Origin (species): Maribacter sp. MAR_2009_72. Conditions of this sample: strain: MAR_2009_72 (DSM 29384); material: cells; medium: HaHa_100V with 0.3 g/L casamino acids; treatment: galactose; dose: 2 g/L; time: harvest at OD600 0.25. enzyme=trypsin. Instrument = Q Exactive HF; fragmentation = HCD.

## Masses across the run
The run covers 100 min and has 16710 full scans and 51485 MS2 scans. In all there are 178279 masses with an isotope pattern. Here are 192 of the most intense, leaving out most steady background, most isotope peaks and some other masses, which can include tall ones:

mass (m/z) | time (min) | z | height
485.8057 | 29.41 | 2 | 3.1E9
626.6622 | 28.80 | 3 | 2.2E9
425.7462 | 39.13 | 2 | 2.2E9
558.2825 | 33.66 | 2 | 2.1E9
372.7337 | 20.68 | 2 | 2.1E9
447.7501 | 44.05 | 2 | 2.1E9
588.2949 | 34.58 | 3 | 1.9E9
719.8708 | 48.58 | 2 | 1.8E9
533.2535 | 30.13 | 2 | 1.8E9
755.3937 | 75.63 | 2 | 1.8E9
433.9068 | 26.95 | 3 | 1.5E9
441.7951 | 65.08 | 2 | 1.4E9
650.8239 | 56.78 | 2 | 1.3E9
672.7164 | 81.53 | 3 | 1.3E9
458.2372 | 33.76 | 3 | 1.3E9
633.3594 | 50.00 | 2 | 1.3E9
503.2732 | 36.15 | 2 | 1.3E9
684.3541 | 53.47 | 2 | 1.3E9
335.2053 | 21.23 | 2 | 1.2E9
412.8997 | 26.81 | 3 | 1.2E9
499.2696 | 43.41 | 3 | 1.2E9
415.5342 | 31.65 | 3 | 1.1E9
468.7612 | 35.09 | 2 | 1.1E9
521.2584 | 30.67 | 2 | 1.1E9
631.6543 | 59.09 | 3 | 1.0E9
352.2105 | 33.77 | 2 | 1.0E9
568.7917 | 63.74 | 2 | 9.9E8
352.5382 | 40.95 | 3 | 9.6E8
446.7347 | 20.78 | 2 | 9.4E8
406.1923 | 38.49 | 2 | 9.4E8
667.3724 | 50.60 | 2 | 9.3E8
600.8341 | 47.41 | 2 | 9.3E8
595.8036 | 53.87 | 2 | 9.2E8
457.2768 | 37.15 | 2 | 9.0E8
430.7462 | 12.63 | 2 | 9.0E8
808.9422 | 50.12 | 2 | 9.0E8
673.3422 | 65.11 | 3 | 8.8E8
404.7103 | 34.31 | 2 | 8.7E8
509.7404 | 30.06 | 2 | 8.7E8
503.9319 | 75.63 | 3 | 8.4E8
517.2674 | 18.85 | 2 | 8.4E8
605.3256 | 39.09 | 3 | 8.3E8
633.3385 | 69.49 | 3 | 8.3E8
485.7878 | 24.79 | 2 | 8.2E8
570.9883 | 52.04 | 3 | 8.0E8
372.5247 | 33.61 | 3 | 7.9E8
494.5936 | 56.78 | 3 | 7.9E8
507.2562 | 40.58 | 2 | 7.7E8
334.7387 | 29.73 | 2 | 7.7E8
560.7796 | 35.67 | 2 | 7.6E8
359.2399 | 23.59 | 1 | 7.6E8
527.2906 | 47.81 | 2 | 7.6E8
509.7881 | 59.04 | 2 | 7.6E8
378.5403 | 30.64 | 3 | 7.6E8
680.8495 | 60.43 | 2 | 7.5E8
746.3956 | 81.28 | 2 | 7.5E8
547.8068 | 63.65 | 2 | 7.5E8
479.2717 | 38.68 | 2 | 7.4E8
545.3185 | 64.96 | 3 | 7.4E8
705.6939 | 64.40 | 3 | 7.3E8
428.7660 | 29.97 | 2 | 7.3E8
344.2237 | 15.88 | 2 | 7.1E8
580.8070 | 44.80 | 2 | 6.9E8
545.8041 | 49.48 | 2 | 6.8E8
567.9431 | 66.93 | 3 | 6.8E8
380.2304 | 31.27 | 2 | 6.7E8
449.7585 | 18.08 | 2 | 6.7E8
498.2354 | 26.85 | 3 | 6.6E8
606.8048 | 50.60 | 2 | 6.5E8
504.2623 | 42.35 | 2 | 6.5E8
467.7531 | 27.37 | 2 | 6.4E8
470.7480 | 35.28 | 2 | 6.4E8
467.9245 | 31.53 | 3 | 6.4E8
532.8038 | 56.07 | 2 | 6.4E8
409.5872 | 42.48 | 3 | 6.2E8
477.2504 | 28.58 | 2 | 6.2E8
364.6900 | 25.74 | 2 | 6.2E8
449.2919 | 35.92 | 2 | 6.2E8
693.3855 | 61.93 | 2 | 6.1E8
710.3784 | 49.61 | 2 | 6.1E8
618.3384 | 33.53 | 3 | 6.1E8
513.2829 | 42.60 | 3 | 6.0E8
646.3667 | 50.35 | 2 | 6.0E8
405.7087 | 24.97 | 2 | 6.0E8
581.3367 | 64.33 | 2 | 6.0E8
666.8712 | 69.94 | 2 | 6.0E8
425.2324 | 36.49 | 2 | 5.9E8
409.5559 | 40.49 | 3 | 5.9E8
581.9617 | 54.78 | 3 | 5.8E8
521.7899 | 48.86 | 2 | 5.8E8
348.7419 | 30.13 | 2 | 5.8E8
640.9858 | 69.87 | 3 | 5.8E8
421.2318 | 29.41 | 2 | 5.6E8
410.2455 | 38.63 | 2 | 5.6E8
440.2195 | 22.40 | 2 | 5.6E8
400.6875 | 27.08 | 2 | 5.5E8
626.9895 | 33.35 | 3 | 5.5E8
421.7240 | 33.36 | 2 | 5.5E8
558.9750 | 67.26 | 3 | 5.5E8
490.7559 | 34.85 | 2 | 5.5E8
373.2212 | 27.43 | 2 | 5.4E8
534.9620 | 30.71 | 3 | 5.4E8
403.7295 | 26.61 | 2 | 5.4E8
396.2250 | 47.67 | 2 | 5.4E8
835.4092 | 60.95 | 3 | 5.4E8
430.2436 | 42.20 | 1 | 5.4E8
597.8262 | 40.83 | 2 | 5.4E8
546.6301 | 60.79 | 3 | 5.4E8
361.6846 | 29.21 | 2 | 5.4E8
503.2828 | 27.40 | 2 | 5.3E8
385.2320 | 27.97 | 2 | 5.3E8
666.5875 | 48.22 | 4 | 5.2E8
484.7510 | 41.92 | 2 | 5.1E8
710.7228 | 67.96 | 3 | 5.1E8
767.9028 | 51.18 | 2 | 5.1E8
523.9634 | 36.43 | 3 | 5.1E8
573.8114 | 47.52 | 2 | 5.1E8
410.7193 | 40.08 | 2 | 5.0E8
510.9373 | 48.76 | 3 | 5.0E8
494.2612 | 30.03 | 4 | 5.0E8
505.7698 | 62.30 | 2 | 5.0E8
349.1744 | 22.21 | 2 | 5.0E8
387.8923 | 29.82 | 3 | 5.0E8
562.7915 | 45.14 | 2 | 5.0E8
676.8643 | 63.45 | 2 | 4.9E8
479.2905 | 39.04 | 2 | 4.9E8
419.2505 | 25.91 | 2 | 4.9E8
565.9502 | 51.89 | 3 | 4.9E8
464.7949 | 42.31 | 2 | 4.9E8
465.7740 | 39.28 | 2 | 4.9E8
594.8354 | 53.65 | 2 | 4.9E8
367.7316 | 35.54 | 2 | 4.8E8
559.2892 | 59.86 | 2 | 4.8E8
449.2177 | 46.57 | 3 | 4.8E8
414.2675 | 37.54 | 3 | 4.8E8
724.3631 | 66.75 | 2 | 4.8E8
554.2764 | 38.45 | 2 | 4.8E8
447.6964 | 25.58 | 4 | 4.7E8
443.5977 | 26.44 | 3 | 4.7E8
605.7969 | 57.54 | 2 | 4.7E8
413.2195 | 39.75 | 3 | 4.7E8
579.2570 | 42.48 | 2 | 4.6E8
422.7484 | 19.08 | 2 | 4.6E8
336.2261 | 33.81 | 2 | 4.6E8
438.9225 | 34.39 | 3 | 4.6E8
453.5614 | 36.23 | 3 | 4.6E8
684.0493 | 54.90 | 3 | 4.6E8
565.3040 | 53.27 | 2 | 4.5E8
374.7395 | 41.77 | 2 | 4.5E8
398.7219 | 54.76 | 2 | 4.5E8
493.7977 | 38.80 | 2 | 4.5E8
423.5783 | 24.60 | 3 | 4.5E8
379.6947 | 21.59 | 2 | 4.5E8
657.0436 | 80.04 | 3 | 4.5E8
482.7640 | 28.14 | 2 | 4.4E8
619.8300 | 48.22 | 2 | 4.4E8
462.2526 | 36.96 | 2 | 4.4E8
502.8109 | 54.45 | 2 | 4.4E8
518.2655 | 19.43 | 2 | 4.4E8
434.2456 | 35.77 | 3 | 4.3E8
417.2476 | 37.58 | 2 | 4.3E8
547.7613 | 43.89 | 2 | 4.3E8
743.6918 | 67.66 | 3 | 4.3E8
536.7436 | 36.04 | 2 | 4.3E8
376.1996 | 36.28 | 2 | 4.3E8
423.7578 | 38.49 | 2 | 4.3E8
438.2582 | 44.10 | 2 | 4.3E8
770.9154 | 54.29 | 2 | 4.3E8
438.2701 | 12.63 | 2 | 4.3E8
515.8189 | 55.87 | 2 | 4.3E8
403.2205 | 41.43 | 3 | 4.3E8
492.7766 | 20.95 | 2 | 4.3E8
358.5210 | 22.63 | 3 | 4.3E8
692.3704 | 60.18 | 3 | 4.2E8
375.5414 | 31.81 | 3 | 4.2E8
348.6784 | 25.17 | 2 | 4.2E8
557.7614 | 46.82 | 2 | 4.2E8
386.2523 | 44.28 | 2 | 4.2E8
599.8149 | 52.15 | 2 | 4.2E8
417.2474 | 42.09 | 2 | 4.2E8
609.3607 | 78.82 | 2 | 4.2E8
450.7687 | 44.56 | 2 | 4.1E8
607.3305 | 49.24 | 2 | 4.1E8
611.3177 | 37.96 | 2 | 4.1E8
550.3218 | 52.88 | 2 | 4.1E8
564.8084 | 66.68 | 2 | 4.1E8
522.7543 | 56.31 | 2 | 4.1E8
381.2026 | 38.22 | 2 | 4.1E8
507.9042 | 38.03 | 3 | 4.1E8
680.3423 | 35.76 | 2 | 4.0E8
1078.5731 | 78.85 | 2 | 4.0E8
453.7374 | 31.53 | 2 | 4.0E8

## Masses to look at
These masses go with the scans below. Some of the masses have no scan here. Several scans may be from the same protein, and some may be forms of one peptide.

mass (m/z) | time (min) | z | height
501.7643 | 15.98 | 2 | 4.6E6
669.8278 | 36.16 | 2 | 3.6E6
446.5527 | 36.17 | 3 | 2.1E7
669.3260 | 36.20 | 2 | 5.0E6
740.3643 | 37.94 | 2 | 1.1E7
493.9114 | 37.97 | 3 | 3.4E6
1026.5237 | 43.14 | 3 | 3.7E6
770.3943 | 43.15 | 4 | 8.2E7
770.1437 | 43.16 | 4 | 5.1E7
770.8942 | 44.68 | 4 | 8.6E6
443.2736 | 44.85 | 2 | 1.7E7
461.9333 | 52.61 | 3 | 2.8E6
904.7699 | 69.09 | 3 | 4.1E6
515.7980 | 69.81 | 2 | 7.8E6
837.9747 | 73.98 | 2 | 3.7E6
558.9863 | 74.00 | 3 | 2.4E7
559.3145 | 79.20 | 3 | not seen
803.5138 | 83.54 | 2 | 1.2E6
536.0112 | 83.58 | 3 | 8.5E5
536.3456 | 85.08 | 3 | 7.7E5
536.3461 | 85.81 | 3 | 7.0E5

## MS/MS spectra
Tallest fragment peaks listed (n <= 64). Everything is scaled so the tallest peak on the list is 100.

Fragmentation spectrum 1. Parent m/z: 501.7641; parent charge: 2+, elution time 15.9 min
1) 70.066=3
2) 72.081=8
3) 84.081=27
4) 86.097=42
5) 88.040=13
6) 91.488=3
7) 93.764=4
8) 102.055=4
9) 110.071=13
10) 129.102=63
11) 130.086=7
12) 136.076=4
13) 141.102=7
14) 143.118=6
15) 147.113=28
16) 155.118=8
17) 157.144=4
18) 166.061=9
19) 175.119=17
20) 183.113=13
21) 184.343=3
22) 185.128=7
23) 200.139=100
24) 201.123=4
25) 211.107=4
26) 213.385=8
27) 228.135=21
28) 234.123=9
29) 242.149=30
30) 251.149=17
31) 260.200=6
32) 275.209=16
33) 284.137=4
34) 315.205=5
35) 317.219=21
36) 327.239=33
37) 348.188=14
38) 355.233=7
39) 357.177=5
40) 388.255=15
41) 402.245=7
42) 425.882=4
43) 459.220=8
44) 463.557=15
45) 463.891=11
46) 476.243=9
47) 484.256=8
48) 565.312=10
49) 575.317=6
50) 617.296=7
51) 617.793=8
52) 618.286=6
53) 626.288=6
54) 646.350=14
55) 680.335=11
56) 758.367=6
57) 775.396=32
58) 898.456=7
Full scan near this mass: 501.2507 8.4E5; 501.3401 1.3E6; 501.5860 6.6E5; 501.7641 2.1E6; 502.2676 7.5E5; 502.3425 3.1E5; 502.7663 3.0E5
Interpreted peaks: 147.113 is y1; 348.188 is y3; 476.243 is y4; 575.317 is y5; 646.350 is y6; 775.396 is y7; 228.135 is b2; 357.177 is b3; 129.102 is y1-H2O; 130.086 is y1-NH3; 459.220 is y4-NH3; 758.367 is y7-NH3; 211.107 is b2-NH3; 200.139 is a2; 72.081 is imm. V; 84.081 is imm. K-NH3; 86.097 is imm. L/I; 102.055 is imm. E
Best match: NIEAVQSNK - secure

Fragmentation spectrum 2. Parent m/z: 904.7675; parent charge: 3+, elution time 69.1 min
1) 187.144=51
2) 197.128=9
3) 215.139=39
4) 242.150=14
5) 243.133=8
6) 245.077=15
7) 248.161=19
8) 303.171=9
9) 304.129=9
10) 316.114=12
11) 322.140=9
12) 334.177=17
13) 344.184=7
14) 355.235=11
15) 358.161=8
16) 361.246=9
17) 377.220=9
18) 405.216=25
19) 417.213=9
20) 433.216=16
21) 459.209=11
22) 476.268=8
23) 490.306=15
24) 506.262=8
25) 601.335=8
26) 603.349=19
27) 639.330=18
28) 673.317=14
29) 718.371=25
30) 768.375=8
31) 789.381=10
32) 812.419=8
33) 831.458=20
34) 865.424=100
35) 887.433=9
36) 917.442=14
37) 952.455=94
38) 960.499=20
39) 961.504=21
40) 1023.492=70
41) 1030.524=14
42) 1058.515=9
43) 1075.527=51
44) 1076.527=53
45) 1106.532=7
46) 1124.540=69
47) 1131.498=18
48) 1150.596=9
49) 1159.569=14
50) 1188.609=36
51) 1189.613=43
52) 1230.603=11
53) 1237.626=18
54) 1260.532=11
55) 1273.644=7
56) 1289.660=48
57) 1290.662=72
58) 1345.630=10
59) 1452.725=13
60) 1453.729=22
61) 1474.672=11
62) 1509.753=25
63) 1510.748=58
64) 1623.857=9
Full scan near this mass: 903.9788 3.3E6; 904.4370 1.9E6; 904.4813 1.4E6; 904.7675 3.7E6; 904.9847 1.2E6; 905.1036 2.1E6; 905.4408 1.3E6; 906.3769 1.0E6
Interpreted peaks: 476.268 is y4; 639.330 is y5; 768.375 is y6; 865.424 is y7; 433.216 is y7++; 952.455 is y8; 1023.492 is y9; 1124.540 is y10; 1237.626 is y11; 215.139 is b2; 344.184 is b3; 459.209 is b4; 789.381 is b7; 917.442 is b8; 1030.524 is b9; 1159.569 is b10; 1230.603 is b11; 1345.630 is b12; 673.317 is b12++; 1474.672 is b13; 1106.532 is y10-H2O; 197.128 is b2-H2O; 187.144 is a2; 242.150 is internal QL; 243.133 is internal LE; 245.077 is internal ED; 316.114 is internal EAD; 358.161 is internal LED
Best match: TLEDMKAQLEADELTASPEYAMVR isolated at M+1 - secure

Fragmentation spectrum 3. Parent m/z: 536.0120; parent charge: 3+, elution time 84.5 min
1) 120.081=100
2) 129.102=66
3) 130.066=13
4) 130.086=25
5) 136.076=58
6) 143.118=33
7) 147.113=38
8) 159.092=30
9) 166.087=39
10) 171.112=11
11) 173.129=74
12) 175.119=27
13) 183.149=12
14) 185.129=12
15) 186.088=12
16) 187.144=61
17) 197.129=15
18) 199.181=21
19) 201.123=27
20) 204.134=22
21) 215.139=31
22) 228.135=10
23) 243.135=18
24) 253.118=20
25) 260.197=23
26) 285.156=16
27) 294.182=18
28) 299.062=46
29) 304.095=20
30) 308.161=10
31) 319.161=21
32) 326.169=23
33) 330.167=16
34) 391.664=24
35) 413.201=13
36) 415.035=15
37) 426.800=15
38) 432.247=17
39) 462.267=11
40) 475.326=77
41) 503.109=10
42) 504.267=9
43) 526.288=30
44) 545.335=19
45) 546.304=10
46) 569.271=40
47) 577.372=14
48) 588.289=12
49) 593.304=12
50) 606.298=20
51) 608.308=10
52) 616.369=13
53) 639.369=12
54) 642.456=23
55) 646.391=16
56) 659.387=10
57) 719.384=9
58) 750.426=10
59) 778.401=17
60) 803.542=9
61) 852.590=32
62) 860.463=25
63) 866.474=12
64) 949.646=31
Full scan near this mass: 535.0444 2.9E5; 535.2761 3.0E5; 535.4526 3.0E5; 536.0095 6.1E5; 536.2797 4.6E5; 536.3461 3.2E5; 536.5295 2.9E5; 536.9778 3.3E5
Interpreted peaks: 147.113 is y1; 260.197 is y2; 187.144 is y3++; 642.456 is y6; 852.590 is y8; 426.800 is y8++; 949.646 is y9; 475.326 is y9++; 201.123 is b2; 330.167 is b3; 129.102 is y1-H2O; 130.086 is y1-NH3; 526.288 is b5-H2O; 639.369 is b6-H2O; 173.129 is a2; 577.372 is internal PPLGIV
Best match: SIEITIPPLGIVIIK - secure

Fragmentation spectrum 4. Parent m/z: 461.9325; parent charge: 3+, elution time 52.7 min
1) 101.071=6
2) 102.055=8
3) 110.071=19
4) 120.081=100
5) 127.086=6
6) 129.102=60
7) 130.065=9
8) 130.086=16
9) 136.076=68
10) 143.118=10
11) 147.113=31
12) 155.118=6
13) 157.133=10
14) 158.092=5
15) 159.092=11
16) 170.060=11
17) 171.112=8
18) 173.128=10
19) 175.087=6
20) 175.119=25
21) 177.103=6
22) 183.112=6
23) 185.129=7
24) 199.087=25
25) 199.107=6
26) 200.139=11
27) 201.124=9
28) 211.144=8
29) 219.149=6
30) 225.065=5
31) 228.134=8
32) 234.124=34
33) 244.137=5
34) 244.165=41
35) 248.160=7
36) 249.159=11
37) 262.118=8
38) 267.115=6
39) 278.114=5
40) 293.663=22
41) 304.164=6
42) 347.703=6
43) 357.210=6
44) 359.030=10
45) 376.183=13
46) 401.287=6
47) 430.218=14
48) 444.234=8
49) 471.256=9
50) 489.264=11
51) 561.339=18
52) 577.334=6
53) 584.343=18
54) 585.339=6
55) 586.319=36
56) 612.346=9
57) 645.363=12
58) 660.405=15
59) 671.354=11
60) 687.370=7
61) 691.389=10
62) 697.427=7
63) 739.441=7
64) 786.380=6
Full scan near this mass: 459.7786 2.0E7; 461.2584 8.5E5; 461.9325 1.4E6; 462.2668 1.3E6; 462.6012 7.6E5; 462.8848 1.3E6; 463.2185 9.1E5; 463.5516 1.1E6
Interpreted peaks: 147.113 is y1; 376.183 is y3; 489.264 is y4; 586.319 is y5; 293.663 is y5++; 687.370 is y6; 228.134 is b2; 471.256 is b4; 584.343 is b5; 697.427 is b6; 129.102 is y1-H2O; 130.086 is y1-NH3; 200.139 is a2
Best match: NIKDILTPLNDK - secure

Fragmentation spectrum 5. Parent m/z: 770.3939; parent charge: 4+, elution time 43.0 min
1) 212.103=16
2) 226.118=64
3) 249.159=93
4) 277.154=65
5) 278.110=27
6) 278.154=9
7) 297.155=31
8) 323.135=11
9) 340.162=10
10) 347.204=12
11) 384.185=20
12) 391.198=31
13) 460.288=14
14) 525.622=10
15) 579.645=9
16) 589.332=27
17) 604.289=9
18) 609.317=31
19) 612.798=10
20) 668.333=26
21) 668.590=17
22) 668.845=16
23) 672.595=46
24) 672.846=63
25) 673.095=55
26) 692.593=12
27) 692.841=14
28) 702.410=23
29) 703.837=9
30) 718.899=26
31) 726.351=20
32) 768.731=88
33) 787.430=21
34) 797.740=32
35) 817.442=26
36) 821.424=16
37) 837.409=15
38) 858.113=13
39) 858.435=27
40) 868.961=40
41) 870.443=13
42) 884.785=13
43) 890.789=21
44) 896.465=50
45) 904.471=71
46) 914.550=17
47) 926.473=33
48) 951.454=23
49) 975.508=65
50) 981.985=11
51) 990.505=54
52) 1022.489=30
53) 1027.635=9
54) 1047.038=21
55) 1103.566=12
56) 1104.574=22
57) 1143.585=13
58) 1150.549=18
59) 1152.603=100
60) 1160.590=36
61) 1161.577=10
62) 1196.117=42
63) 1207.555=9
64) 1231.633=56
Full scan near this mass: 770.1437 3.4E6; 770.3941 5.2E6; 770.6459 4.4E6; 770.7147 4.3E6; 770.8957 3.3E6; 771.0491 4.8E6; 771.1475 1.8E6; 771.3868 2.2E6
Interpreted peaks: 870.443 is y7; 718.899 is y12++; 787.430 is y13++; 868.961 is y14++; 579.645 is y14+++; 926.473 is y15++; 990.505 is y16++; 1047.038 is y17++; 1152.603 is y19++; 768.731 is y19+++; 1196.117 is y20++; 797.740 is y20+++; 1231.633 is y21++; 821.424 is y21+++; 896.465 is y23+++; 672.595 is y23++++; 277.154 is b2; 391.198 is b3; 1104.574 is b19++; 981.985 is y16-NH3++; 1143.585 is y19-H2O++; 249.159 is a2; 212.103 is internal NP; 226.118 is internal PQ; 297.155 is internal PQA; 340.162 is internal NPQ; 384.185 is internal PQAS; 672.846 is y23++++ iso1; 673.095 is y23++++ iso2
Best match: LYNPQASPNIQDYHTVRPIPQNQIDR isolated at M+1 - probable

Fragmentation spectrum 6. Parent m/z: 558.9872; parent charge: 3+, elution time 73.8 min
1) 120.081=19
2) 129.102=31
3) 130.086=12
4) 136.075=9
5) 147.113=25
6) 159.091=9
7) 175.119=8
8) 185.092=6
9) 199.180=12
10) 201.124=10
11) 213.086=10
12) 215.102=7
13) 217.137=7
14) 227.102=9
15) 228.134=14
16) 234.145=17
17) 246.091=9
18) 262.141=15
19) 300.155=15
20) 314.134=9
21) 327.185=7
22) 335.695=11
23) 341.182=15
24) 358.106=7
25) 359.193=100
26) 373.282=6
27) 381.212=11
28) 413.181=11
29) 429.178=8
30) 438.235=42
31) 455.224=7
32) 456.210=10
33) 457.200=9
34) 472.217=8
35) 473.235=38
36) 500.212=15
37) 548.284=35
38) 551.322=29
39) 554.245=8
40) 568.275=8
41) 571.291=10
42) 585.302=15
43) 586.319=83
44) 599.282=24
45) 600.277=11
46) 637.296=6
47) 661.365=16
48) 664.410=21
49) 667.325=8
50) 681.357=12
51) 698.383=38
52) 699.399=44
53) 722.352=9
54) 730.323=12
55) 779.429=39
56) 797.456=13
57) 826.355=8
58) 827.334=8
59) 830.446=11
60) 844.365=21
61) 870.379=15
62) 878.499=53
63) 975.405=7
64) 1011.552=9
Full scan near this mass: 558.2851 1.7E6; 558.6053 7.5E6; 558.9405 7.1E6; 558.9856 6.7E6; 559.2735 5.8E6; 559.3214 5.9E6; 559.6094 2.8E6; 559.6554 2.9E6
Interpreted peaks: 147.113 is y1; 234.145 is y2; 381.212 is y3; 438.235 is y4; 551.322 is y5; 664.410 is y6; 779.429 is y7; 878.499 is y8; 585.302 is b5; 698.383 is b6; 797.456 is b7; 1011.552 is b9; 129.102 is y1-H2O; 130.086 is y1-NH3; 568.275 is b5-NH3; 681.357 is b6-NH3; 341.182 is b6-NH3++; 472.217 is internal KNDN; 120.081 is imm. F
Best match: LKNDNLVVDLLGFSK - secure

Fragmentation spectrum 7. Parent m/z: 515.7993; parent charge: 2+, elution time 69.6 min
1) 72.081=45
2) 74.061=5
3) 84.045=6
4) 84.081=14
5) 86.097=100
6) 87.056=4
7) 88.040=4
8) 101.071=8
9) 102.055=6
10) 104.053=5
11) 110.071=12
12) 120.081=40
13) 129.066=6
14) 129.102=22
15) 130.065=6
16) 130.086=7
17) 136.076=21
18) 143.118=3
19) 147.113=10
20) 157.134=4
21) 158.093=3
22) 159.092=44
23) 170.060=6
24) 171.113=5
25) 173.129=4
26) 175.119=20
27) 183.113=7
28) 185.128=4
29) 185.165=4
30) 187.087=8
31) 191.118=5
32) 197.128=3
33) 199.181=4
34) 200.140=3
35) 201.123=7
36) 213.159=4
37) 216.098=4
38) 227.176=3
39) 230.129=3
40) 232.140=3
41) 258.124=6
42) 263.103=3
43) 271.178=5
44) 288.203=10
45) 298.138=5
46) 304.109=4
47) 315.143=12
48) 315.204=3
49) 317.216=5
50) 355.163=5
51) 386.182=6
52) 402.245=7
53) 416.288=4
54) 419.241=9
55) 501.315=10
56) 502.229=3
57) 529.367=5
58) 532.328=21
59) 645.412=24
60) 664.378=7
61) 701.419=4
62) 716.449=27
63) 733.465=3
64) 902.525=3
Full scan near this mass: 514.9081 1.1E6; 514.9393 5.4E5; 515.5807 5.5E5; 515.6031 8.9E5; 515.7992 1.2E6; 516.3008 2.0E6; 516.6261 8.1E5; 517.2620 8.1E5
Interpreted peaks: 175.119 is y1; 288.203 is y2; 419.241 is y3; 532.328 is y4; 645.412 is y5; 716.449 is y6; 902.525 is y7; 129.066 is b2; 315.143 is b3; 386.182 is b4; 158.093 is y1-NH3; 271.178 is y2-NH3; 101.071 is a2; 157.134 is internal AL-CO; 185.128 is internal AL; 199.181 is internal LL-CO; 227.176 is internal LL; 230.129 is internal AW-CO; 258.124 is internal AW; 86.097 is imm. L/I; 104.053 is imm. M; 159.092 is imm. W
Best match: GAWALLMLR - secure

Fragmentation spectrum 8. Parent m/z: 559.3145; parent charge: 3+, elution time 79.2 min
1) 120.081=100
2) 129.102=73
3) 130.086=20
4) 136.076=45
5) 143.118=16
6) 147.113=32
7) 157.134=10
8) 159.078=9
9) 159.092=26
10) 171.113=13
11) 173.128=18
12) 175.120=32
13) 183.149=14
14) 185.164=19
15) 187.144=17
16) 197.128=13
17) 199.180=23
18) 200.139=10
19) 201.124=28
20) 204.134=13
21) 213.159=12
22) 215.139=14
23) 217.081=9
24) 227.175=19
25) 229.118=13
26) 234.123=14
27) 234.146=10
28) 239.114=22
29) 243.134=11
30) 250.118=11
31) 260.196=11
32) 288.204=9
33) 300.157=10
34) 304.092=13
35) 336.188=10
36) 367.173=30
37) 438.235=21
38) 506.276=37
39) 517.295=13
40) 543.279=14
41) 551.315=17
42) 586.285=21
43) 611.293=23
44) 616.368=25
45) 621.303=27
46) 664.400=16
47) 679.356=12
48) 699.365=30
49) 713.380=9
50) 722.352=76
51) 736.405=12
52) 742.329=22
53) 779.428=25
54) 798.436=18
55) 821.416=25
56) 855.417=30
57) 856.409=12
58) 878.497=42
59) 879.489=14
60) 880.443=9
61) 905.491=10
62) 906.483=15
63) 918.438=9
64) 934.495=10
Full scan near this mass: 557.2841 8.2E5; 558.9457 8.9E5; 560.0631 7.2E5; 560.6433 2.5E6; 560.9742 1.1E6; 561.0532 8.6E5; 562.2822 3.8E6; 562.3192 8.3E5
Compared with scan 6, the neutral mass is about 0.98 Da heavier. The peaks in common include scan 6's y1, y2, y4, y5, y6, y7 and y8. Moved by the same mass: that scan's b5 to 586.285, b6 to 699.365, b7 to 798.436.
Interpreted peaks: 147.113 is y1; 234.146 is y2; 438.235 is y4; 551.315 is y5; 664.400 is y6; 779.428 is y7; 878.497 is y8; 586.285 is b5; 699.365 is b6; 798.436 is b7; 129.102 is y1-H2O; 130.086 is y1-NH3; 879.489 is b8-H2O; 713.380 is b13-NH3++; 120.081 is imm. F
Best match: LKNDN[Deamidated]LVVDLLGFSK - uncertain; or LKN[Deamidated]DNLVVDLLGFSK - outside chance

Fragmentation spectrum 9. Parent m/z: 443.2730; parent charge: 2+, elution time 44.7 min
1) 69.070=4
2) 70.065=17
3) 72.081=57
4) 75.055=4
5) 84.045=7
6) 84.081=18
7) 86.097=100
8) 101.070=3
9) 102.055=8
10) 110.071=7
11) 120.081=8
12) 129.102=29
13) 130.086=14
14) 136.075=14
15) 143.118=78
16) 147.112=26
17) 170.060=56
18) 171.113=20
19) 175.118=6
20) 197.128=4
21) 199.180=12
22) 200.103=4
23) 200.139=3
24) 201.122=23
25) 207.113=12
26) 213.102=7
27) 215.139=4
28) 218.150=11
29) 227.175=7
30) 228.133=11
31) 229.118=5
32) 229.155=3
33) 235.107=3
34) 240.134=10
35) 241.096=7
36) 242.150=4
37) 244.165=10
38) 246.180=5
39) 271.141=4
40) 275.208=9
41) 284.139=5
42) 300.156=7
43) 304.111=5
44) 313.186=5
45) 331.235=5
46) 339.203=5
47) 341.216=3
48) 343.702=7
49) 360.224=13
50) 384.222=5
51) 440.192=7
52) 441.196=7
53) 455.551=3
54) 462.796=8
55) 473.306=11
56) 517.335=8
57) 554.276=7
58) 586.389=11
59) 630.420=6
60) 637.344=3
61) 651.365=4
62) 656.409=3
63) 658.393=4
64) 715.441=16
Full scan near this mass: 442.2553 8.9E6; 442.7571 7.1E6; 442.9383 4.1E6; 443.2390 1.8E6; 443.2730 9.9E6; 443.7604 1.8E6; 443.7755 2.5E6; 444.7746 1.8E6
Interpreted peaks: 147.112 is y1; 246.180 is y2; 360.224 is y3; 473.306 is y4; 586.389 is y5; 715.441 is y6; 171.113 is b2; 300.156 is b3; 129.102 is y1-H2O; 130.086 is y1-NH3; 229.155 is y2-NH3; 143.118 is a2; 199.180 is internal LI-CO; 200.139 is internal IN-CO; 227.175 is internal LI; 228.133 is internal IN; 341.216 is internal LIN; 72.081 is imm. V; 84.045 is imm. E-H2O; 84.081 is imm. K-NH3; 86.097 is imm. L/I; 102.055 is imm. E
Best match: GIELINVK - secure

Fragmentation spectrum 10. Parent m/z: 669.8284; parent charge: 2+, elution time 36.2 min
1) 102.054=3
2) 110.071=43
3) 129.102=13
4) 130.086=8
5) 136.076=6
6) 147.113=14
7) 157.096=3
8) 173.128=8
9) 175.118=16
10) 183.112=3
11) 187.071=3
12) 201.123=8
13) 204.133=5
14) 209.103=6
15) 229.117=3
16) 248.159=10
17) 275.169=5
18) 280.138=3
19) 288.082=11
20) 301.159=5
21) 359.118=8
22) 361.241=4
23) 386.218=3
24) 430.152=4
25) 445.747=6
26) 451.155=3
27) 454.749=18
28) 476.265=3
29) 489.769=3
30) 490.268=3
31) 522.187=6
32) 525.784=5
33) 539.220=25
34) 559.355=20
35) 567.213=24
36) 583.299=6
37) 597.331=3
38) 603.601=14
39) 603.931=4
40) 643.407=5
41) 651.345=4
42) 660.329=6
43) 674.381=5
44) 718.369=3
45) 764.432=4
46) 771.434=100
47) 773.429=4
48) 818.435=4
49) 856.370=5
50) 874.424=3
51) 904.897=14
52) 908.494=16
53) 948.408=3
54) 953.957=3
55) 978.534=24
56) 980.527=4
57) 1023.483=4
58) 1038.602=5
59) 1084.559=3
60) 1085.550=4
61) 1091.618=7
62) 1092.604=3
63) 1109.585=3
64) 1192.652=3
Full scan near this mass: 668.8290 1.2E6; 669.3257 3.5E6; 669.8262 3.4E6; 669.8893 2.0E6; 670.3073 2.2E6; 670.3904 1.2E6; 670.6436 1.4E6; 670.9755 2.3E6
Interpreted peaks: 175.118 is y1; 559.355 is y5; 674.381 is y6; 771.434 is y7; 386.218 is y7++; 908.494 is y8; 454.749 is y8++; 490.268 is y9++; 525.784 is y10++; 583.299 is y11++; 288.082 is b3; 359.118 is b4; 430.152 is b5; 567.213 is b6; 445.747 is y8-H2O++; 539.220 is a6; 173.128 is internal LS-CO; 183.112 is internal LS-H2O; 187.071 is internal DA; 201.123 is internal LS; 209.103 is internal AH; 229.117 is internal DL; 280.138 is internal AAH; 110.071 is imm. H
Best match: GDDAAHPDLSAIR isolated at M+1 - secure

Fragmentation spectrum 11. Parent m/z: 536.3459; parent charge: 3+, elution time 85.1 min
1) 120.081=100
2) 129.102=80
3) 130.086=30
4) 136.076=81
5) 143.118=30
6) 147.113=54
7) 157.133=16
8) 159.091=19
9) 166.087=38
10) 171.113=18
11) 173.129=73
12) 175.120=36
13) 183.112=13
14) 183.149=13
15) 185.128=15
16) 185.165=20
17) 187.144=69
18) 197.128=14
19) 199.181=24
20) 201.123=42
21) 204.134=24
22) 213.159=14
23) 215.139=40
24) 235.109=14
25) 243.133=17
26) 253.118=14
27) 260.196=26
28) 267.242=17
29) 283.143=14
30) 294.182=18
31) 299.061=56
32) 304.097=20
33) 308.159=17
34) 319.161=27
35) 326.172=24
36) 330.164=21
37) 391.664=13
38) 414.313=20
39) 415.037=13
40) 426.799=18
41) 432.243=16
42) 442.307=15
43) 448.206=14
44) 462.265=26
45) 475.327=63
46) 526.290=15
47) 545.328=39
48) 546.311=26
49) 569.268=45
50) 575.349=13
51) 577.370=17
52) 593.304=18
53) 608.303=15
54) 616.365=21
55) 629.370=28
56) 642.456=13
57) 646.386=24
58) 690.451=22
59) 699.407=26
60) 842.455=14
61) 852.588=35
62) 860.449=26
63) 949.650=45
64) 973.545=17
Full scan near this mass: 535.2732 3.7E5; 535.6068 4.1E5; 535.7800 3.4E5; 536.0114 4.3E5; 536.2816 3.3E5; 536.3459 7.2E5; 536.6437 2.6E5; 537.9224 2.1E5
Interpreted peaks: 147.113 is y1; 260.196 is y2; 187.144 is y3++; 642.456 is y6; 852.588 is y8; 426.799 is y8++; 949.650 is y9; 475.327 is y9++; 201.123 is b2; 330.164 is b3; 129.102 is y1-H2O; 130.086 is y1-NH3; 183.112 is b2-H2O; 526.290 is b5-H2O; 173.129 is a2; 577.370 is internal PPLGIV
Best match: SIEITIPPLGIVIIK isolated at M+1 - secure

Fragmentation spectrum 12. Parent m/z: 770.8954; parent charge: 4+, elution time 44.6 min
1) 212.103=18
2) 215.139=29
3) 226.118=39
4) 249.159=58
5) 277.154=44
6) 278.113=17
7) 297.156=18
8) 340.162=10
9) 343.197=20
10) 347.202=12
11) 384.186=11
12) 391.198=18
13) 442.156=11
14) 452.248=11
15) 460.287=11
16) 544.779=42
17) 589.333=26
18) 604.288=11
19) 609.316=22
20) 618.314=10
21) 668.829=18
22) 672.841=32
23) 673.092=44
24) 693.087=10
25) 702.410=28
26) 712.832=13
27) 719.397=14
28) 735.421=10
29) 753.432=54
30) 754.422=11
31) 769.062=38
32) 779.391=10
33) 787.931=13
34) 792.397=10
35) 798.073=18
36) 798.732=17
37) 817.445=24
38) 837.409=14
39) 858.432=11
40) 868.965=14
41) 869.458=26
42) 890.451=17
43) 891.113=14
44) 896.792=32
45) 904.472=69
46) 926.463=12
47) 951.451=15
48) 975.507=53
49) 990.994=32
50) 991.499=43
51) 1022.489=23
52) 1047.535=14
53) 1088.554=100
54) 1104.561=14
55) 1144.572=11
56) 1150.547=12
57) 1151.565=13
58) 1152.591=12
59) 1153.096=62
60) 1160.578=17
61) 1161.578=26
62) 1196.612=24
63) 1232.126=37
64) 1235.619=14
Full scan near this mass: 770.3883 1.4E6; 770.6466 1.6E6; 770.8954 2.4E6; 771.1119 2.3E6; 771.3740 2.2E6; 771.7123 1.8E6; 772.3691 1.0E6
Interpreted peaks: 719.397 is y12++; 787.931 is y13++; 869.458 is y14++; 618.314 is y15+++; 990.994 is y16++; 1047.535 is y17++; 1196.612 is y20++; 798.073 is y20+++; 1232.126 is y21++; 896.792 is y23+++; 672.841 is y23++++; 277.154 is b2; 391.198 is b3; 1104.561 is b19++; 1153.096 is b20++; 769.062 is b20+++; 1144.572 is b20-NH3++; 249.159 is a2; 297.156 is internal PQA; 340.162 is internal NPQ; 384.186 is internal PQAS; 673.092 is y23++++ iso1; 991.499 is y16++ iso1
Best match: LYNPQASPNIQDYHTVRPIPQN[Deamidated]QIDR isolated at M+2 - uncertain; or LYNPQASPNIQDYHTVRPIPQ[Deamidated]NQIDR isolated at M+2 - outside chance; or LYNPQASPNIQDYHTVRPIPQNQ[Deamidated]IDR isolated at M+2 - outside chance

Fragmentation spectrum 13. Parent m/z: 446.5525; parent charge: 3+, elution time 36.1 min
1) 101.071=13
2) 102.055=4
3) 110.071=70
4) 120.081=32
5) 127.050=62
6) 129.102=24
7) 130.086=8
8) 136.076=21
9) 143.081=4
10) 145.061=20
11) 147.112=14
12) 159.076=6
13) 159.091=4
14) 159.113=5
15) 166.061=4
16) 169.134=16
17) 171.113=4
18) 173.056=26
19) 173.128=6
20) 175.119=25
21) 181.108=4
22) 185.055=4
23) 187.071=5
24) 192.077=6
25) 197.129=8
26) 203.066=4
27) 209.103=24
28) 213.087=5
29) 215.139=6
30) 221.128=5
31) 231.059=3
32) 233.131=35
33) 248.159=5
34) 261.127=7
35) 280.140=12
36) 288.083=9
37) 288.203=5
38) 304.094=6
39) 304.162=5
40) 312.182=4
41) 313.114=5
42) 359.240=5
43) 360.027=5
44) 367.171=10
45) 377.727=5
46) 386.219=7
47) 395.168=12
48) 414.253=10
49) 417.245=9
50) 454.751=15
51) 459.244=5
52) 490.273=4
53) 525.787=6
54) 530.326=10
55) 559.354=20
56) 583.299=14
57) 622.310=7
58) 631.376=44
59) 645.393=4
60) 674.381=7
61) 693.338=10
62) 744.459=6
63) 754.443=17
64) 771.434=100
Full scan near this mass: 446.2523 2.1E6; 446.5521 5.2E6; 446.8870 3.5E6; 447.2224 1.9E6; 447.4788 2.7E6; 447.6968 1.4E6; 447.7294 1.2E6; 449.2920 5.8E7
Interpreted peaks: 175.119 is y1; 288.203 is y2; 359.240 is y3; 559.354 is y5; 674.381 is y6; 771.434 is y7; 386.219 is y7++; 454.751 is y8++; 490.273 is y9++; 525.787 is y10++; 583.299 is y11++; 173.056 is b2; 288.083 is b3; 145.061 is a2; 280.140 is internal AAH; 395.168 is internal DAAH; 110.071 is imm. H
Best match: GDDAAHPDLSAIR - secure

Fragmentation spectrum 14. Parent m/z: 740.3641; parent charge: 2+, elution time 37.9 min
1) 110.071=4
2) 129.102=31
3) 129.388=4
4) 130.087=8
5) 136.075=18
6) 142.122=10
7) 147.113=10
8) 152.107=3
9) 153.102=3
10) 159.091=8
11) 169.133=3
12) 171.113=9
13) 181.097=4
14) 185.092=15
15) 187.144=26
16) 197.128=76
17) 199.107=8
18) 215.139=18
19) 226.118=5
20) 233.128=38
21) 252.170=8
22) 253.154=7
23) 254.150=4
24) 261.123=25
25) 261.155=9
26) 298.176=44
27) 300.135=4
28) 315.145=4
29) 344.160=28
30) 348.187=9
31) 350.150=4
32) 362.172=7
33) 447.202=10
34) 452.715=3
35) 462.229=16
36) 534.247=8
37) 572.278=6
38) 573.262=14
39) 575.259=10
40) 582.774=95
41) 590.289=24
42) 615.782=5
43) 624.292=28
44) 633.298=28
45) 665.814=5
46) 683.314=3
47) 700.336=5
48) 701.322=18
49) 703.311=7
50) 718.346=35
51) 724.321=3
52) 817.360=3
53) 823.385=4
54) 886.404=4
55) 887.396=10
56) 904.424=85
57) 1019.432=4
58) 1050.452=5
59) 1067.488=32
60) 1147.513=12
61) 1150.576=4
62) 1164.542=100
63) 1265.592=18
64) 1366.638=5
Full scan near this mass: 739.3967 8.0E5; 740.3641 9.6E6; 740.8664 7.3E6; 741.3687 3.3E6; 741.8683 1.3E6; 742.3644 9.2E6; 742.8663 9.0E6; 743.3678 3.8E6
Interpreted peaks: 147.113 is y1; 261.155 is y2; 348.187 is y3; 462.229 is y4; 590.289 is y5; 718.346 is y6; 904.424 is y7; 452.715 is y7++; 1067.488 is y8; 534.247 is y8++; 1164.542 is y9; 582.774 is y9++; 1265.592 is y10; 633.298 is y10++; 1366.638 is y11; 215.139 is b2; 129.102 is y1-H2O; 130.087 is y1-NH3; 572.278 is y5-H2O; 573.262 is y5-NH3; 700.336 is y6-H2O; 701.322 is y6-NH3; 887.396 is y7-NH3; 1147.513 is y9-NH3; 624.292 is y10-H2O++; 197.128 is b2-H2O; 298.176 is b3-H2O; 187.144 is a2; 171.113 is internal TP-CO; 181.097 is internal TP-H2O; 199.107 is internal TP; 233.128 is internal PY-CO; 261.123 is internal PY; 315.145 is internal WQ; 344.160 is internal TPY-H2O; 350.150 is internal YW; 362.172 is internal TPY; 447.202 is internal PYW; 575.259 is internal PYWQ; 817.360 is internal PYWQQN; 136.075 is imm. Y; 159.091 is imm. W
Best match: ITTPYWQQNSNK - secure

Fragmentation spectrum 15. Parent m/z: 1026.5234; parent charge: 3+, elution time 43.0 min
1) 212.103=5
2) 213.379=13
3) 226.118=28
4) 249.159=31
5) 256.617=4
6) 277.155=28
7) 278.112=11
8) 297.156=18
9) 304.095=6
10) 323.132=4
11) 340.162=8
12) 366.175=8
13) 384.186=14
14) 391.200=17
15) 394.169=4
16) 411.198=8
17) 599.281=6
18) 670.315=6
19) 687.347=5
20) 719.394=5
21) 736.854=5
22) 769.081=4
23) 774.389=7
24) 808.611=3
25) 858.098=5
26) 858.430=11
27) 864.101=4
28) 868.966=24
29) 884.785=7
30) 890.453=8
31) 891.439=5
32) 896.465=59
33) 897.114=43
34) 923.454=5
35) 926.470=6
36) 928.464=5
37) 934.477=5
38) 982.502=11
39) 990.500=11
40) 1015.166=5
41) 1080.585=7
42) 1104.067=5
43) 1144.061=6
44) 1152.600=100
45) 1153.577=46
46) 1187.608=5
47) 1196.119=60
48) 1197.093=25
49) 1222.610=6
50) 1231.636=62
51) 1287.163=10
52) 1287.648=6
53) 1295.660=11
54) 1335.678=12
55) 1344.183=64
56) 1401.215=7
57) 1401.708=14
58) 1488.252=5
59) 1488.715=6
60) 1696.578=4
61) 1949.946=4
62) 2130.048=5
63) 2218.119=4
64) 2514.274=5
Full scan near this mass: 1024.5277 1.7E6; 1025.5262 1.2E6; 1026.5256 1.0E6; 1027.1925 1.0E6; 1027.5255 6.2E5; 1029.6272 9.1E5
Interpreted peaks: 1080.585 is y9; 868.966 is y14++; 926.470 is y15++; 990.500 is y16++; 1104.067 is y18++; 1152.600 is y19++; 1196.119 is y20++; 1231.636 is y21++; 1295.660 is y22++; 1344.183 is y23++; 896.465 is y23+++; 1401.215 is y24++; 934.477 is y24+++; 277.155 is b2; 391.200 is b3; 687.347 is b6; 774.389 is b7; 1187.608 is y20-NH3++; 1222.610 is y21-H2O++; 1287.163 is y22-NH3++; 1335.678 is y23-NH3++; 599.281 is b5-NH3; 670.315 is b6-NH3; 249.159 is a2; 212.103 is internal NP; 226.118 is internal PQ; 278.112 is internal YN; 297.156 is internal PQA; 340.162 is internal NPQ; 384.186 is internal PQAS; 411.198 is internal NPQA; 1401.708 is y24++ iso1
Best match: LYNPQASPNIQDYHTVRPIPQNQIDR - probable

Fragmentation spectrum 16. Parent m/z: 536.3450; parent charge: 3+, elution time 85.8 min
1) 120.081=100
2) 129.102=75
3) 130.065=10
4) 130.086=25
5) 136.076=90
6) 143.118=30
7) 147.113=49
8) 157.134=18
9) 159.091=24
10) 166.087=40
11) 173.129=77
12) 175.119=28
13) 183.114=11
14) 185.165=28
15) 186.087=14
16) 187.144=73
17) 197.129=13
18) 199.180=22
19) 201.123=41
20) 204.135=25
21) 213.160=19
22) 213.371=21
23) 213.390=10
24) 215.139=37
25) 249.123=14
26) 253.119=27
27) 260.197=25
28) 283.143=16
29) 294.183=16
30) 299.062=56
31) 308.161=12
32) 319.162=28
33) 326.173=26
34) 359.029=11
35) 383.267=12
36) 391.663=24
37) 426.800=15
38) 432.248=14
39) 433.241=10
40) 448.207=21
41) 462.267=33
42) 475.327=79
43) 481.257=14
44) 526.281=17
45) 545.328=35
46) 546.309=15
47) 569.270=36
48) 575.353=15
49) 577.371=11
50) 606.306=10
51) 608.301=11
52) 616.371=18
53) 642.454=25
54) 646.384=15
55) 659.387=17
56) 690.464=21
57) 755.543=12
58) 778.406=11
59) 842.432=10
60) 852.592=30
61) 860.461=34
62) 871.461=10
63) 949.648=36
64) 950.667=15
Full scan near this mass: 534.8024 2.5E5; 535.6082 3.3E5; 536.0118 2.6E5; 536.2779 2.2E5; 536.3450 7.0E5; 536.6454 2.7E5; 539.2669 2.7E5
Interpreted peaks: 147.113 is y1; 260.197 is y2; 187.144 is y3++; 642.454 is y6; 755.543 is y7; 852.592 is y8; 426.800 is y8++; 949.648 is y9; 475.327 is y9++; 201.123 is b2; 129.102 is y1-H2O; 130.086 is y1-NH3; 183.114 is b2-H2O; 173.129 is a2; 383.267 is internal LGIV; 577.371 is internal PPLGIV
Best match: SIEITIPPLGIVIIK isolated at M+1 - secure

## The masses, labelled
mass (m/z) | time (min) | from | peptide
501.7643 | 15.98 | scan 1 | NIEAVQSNK
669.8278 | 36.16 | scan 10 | GDDAAHPDLSAIR isolated at M+1
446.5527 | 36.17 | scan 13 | GDDAAHPDLSAIR
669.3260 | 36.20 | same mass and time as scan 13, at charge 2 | GDDAAHPDLSAIR
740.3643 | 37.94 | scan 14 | ITTPYWQQNSNK
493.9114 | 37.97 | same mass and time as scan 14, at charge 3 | ITTPYWQQNSNK
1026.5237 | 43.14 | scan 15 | LYNPQASPNIQDYHTVRPIPQNQIDR
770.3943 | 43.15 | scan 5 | LYNPQASPNIQDYHTVRPIPQNQIDR isolated at M+1
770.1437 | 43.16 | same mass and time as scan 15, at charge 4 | LYNPQASPNIQDYHTVRPIPQNQIDR
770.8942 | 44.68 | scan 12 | LYNPQASPNIQDYHTVRPIPQN[Deamidated]QIDR isolated at M+2 (only a guess)
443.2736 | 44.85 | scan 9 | GIELINVK
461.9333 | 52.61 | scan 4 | NIKDILTPLNDK
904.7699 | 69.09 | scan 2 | TLEDMKAQLEADELTASPEYAMVR isolated at M+1
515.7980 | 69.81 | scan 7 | GAWALLMLR
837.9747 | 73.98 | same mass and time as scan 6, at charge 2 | LKNDNLVVDLLGFSK
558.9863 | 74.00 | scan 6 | LKNDNLVVDLLGFSK
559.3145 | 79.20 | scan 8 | LKNDN[Deamidated]LVVDLLGFSK (site uncertain)
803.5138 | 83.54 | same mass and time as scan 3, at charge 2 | SIEITIPPLGIVIIK
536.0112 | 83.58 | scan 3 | SIEITIPPLGIVIIK
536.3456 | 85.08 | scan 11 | SIEITIPPLGIVIIK isolated at M+1
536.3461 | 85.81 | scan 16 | SIEITIPPLGIVIIK isolated at M+1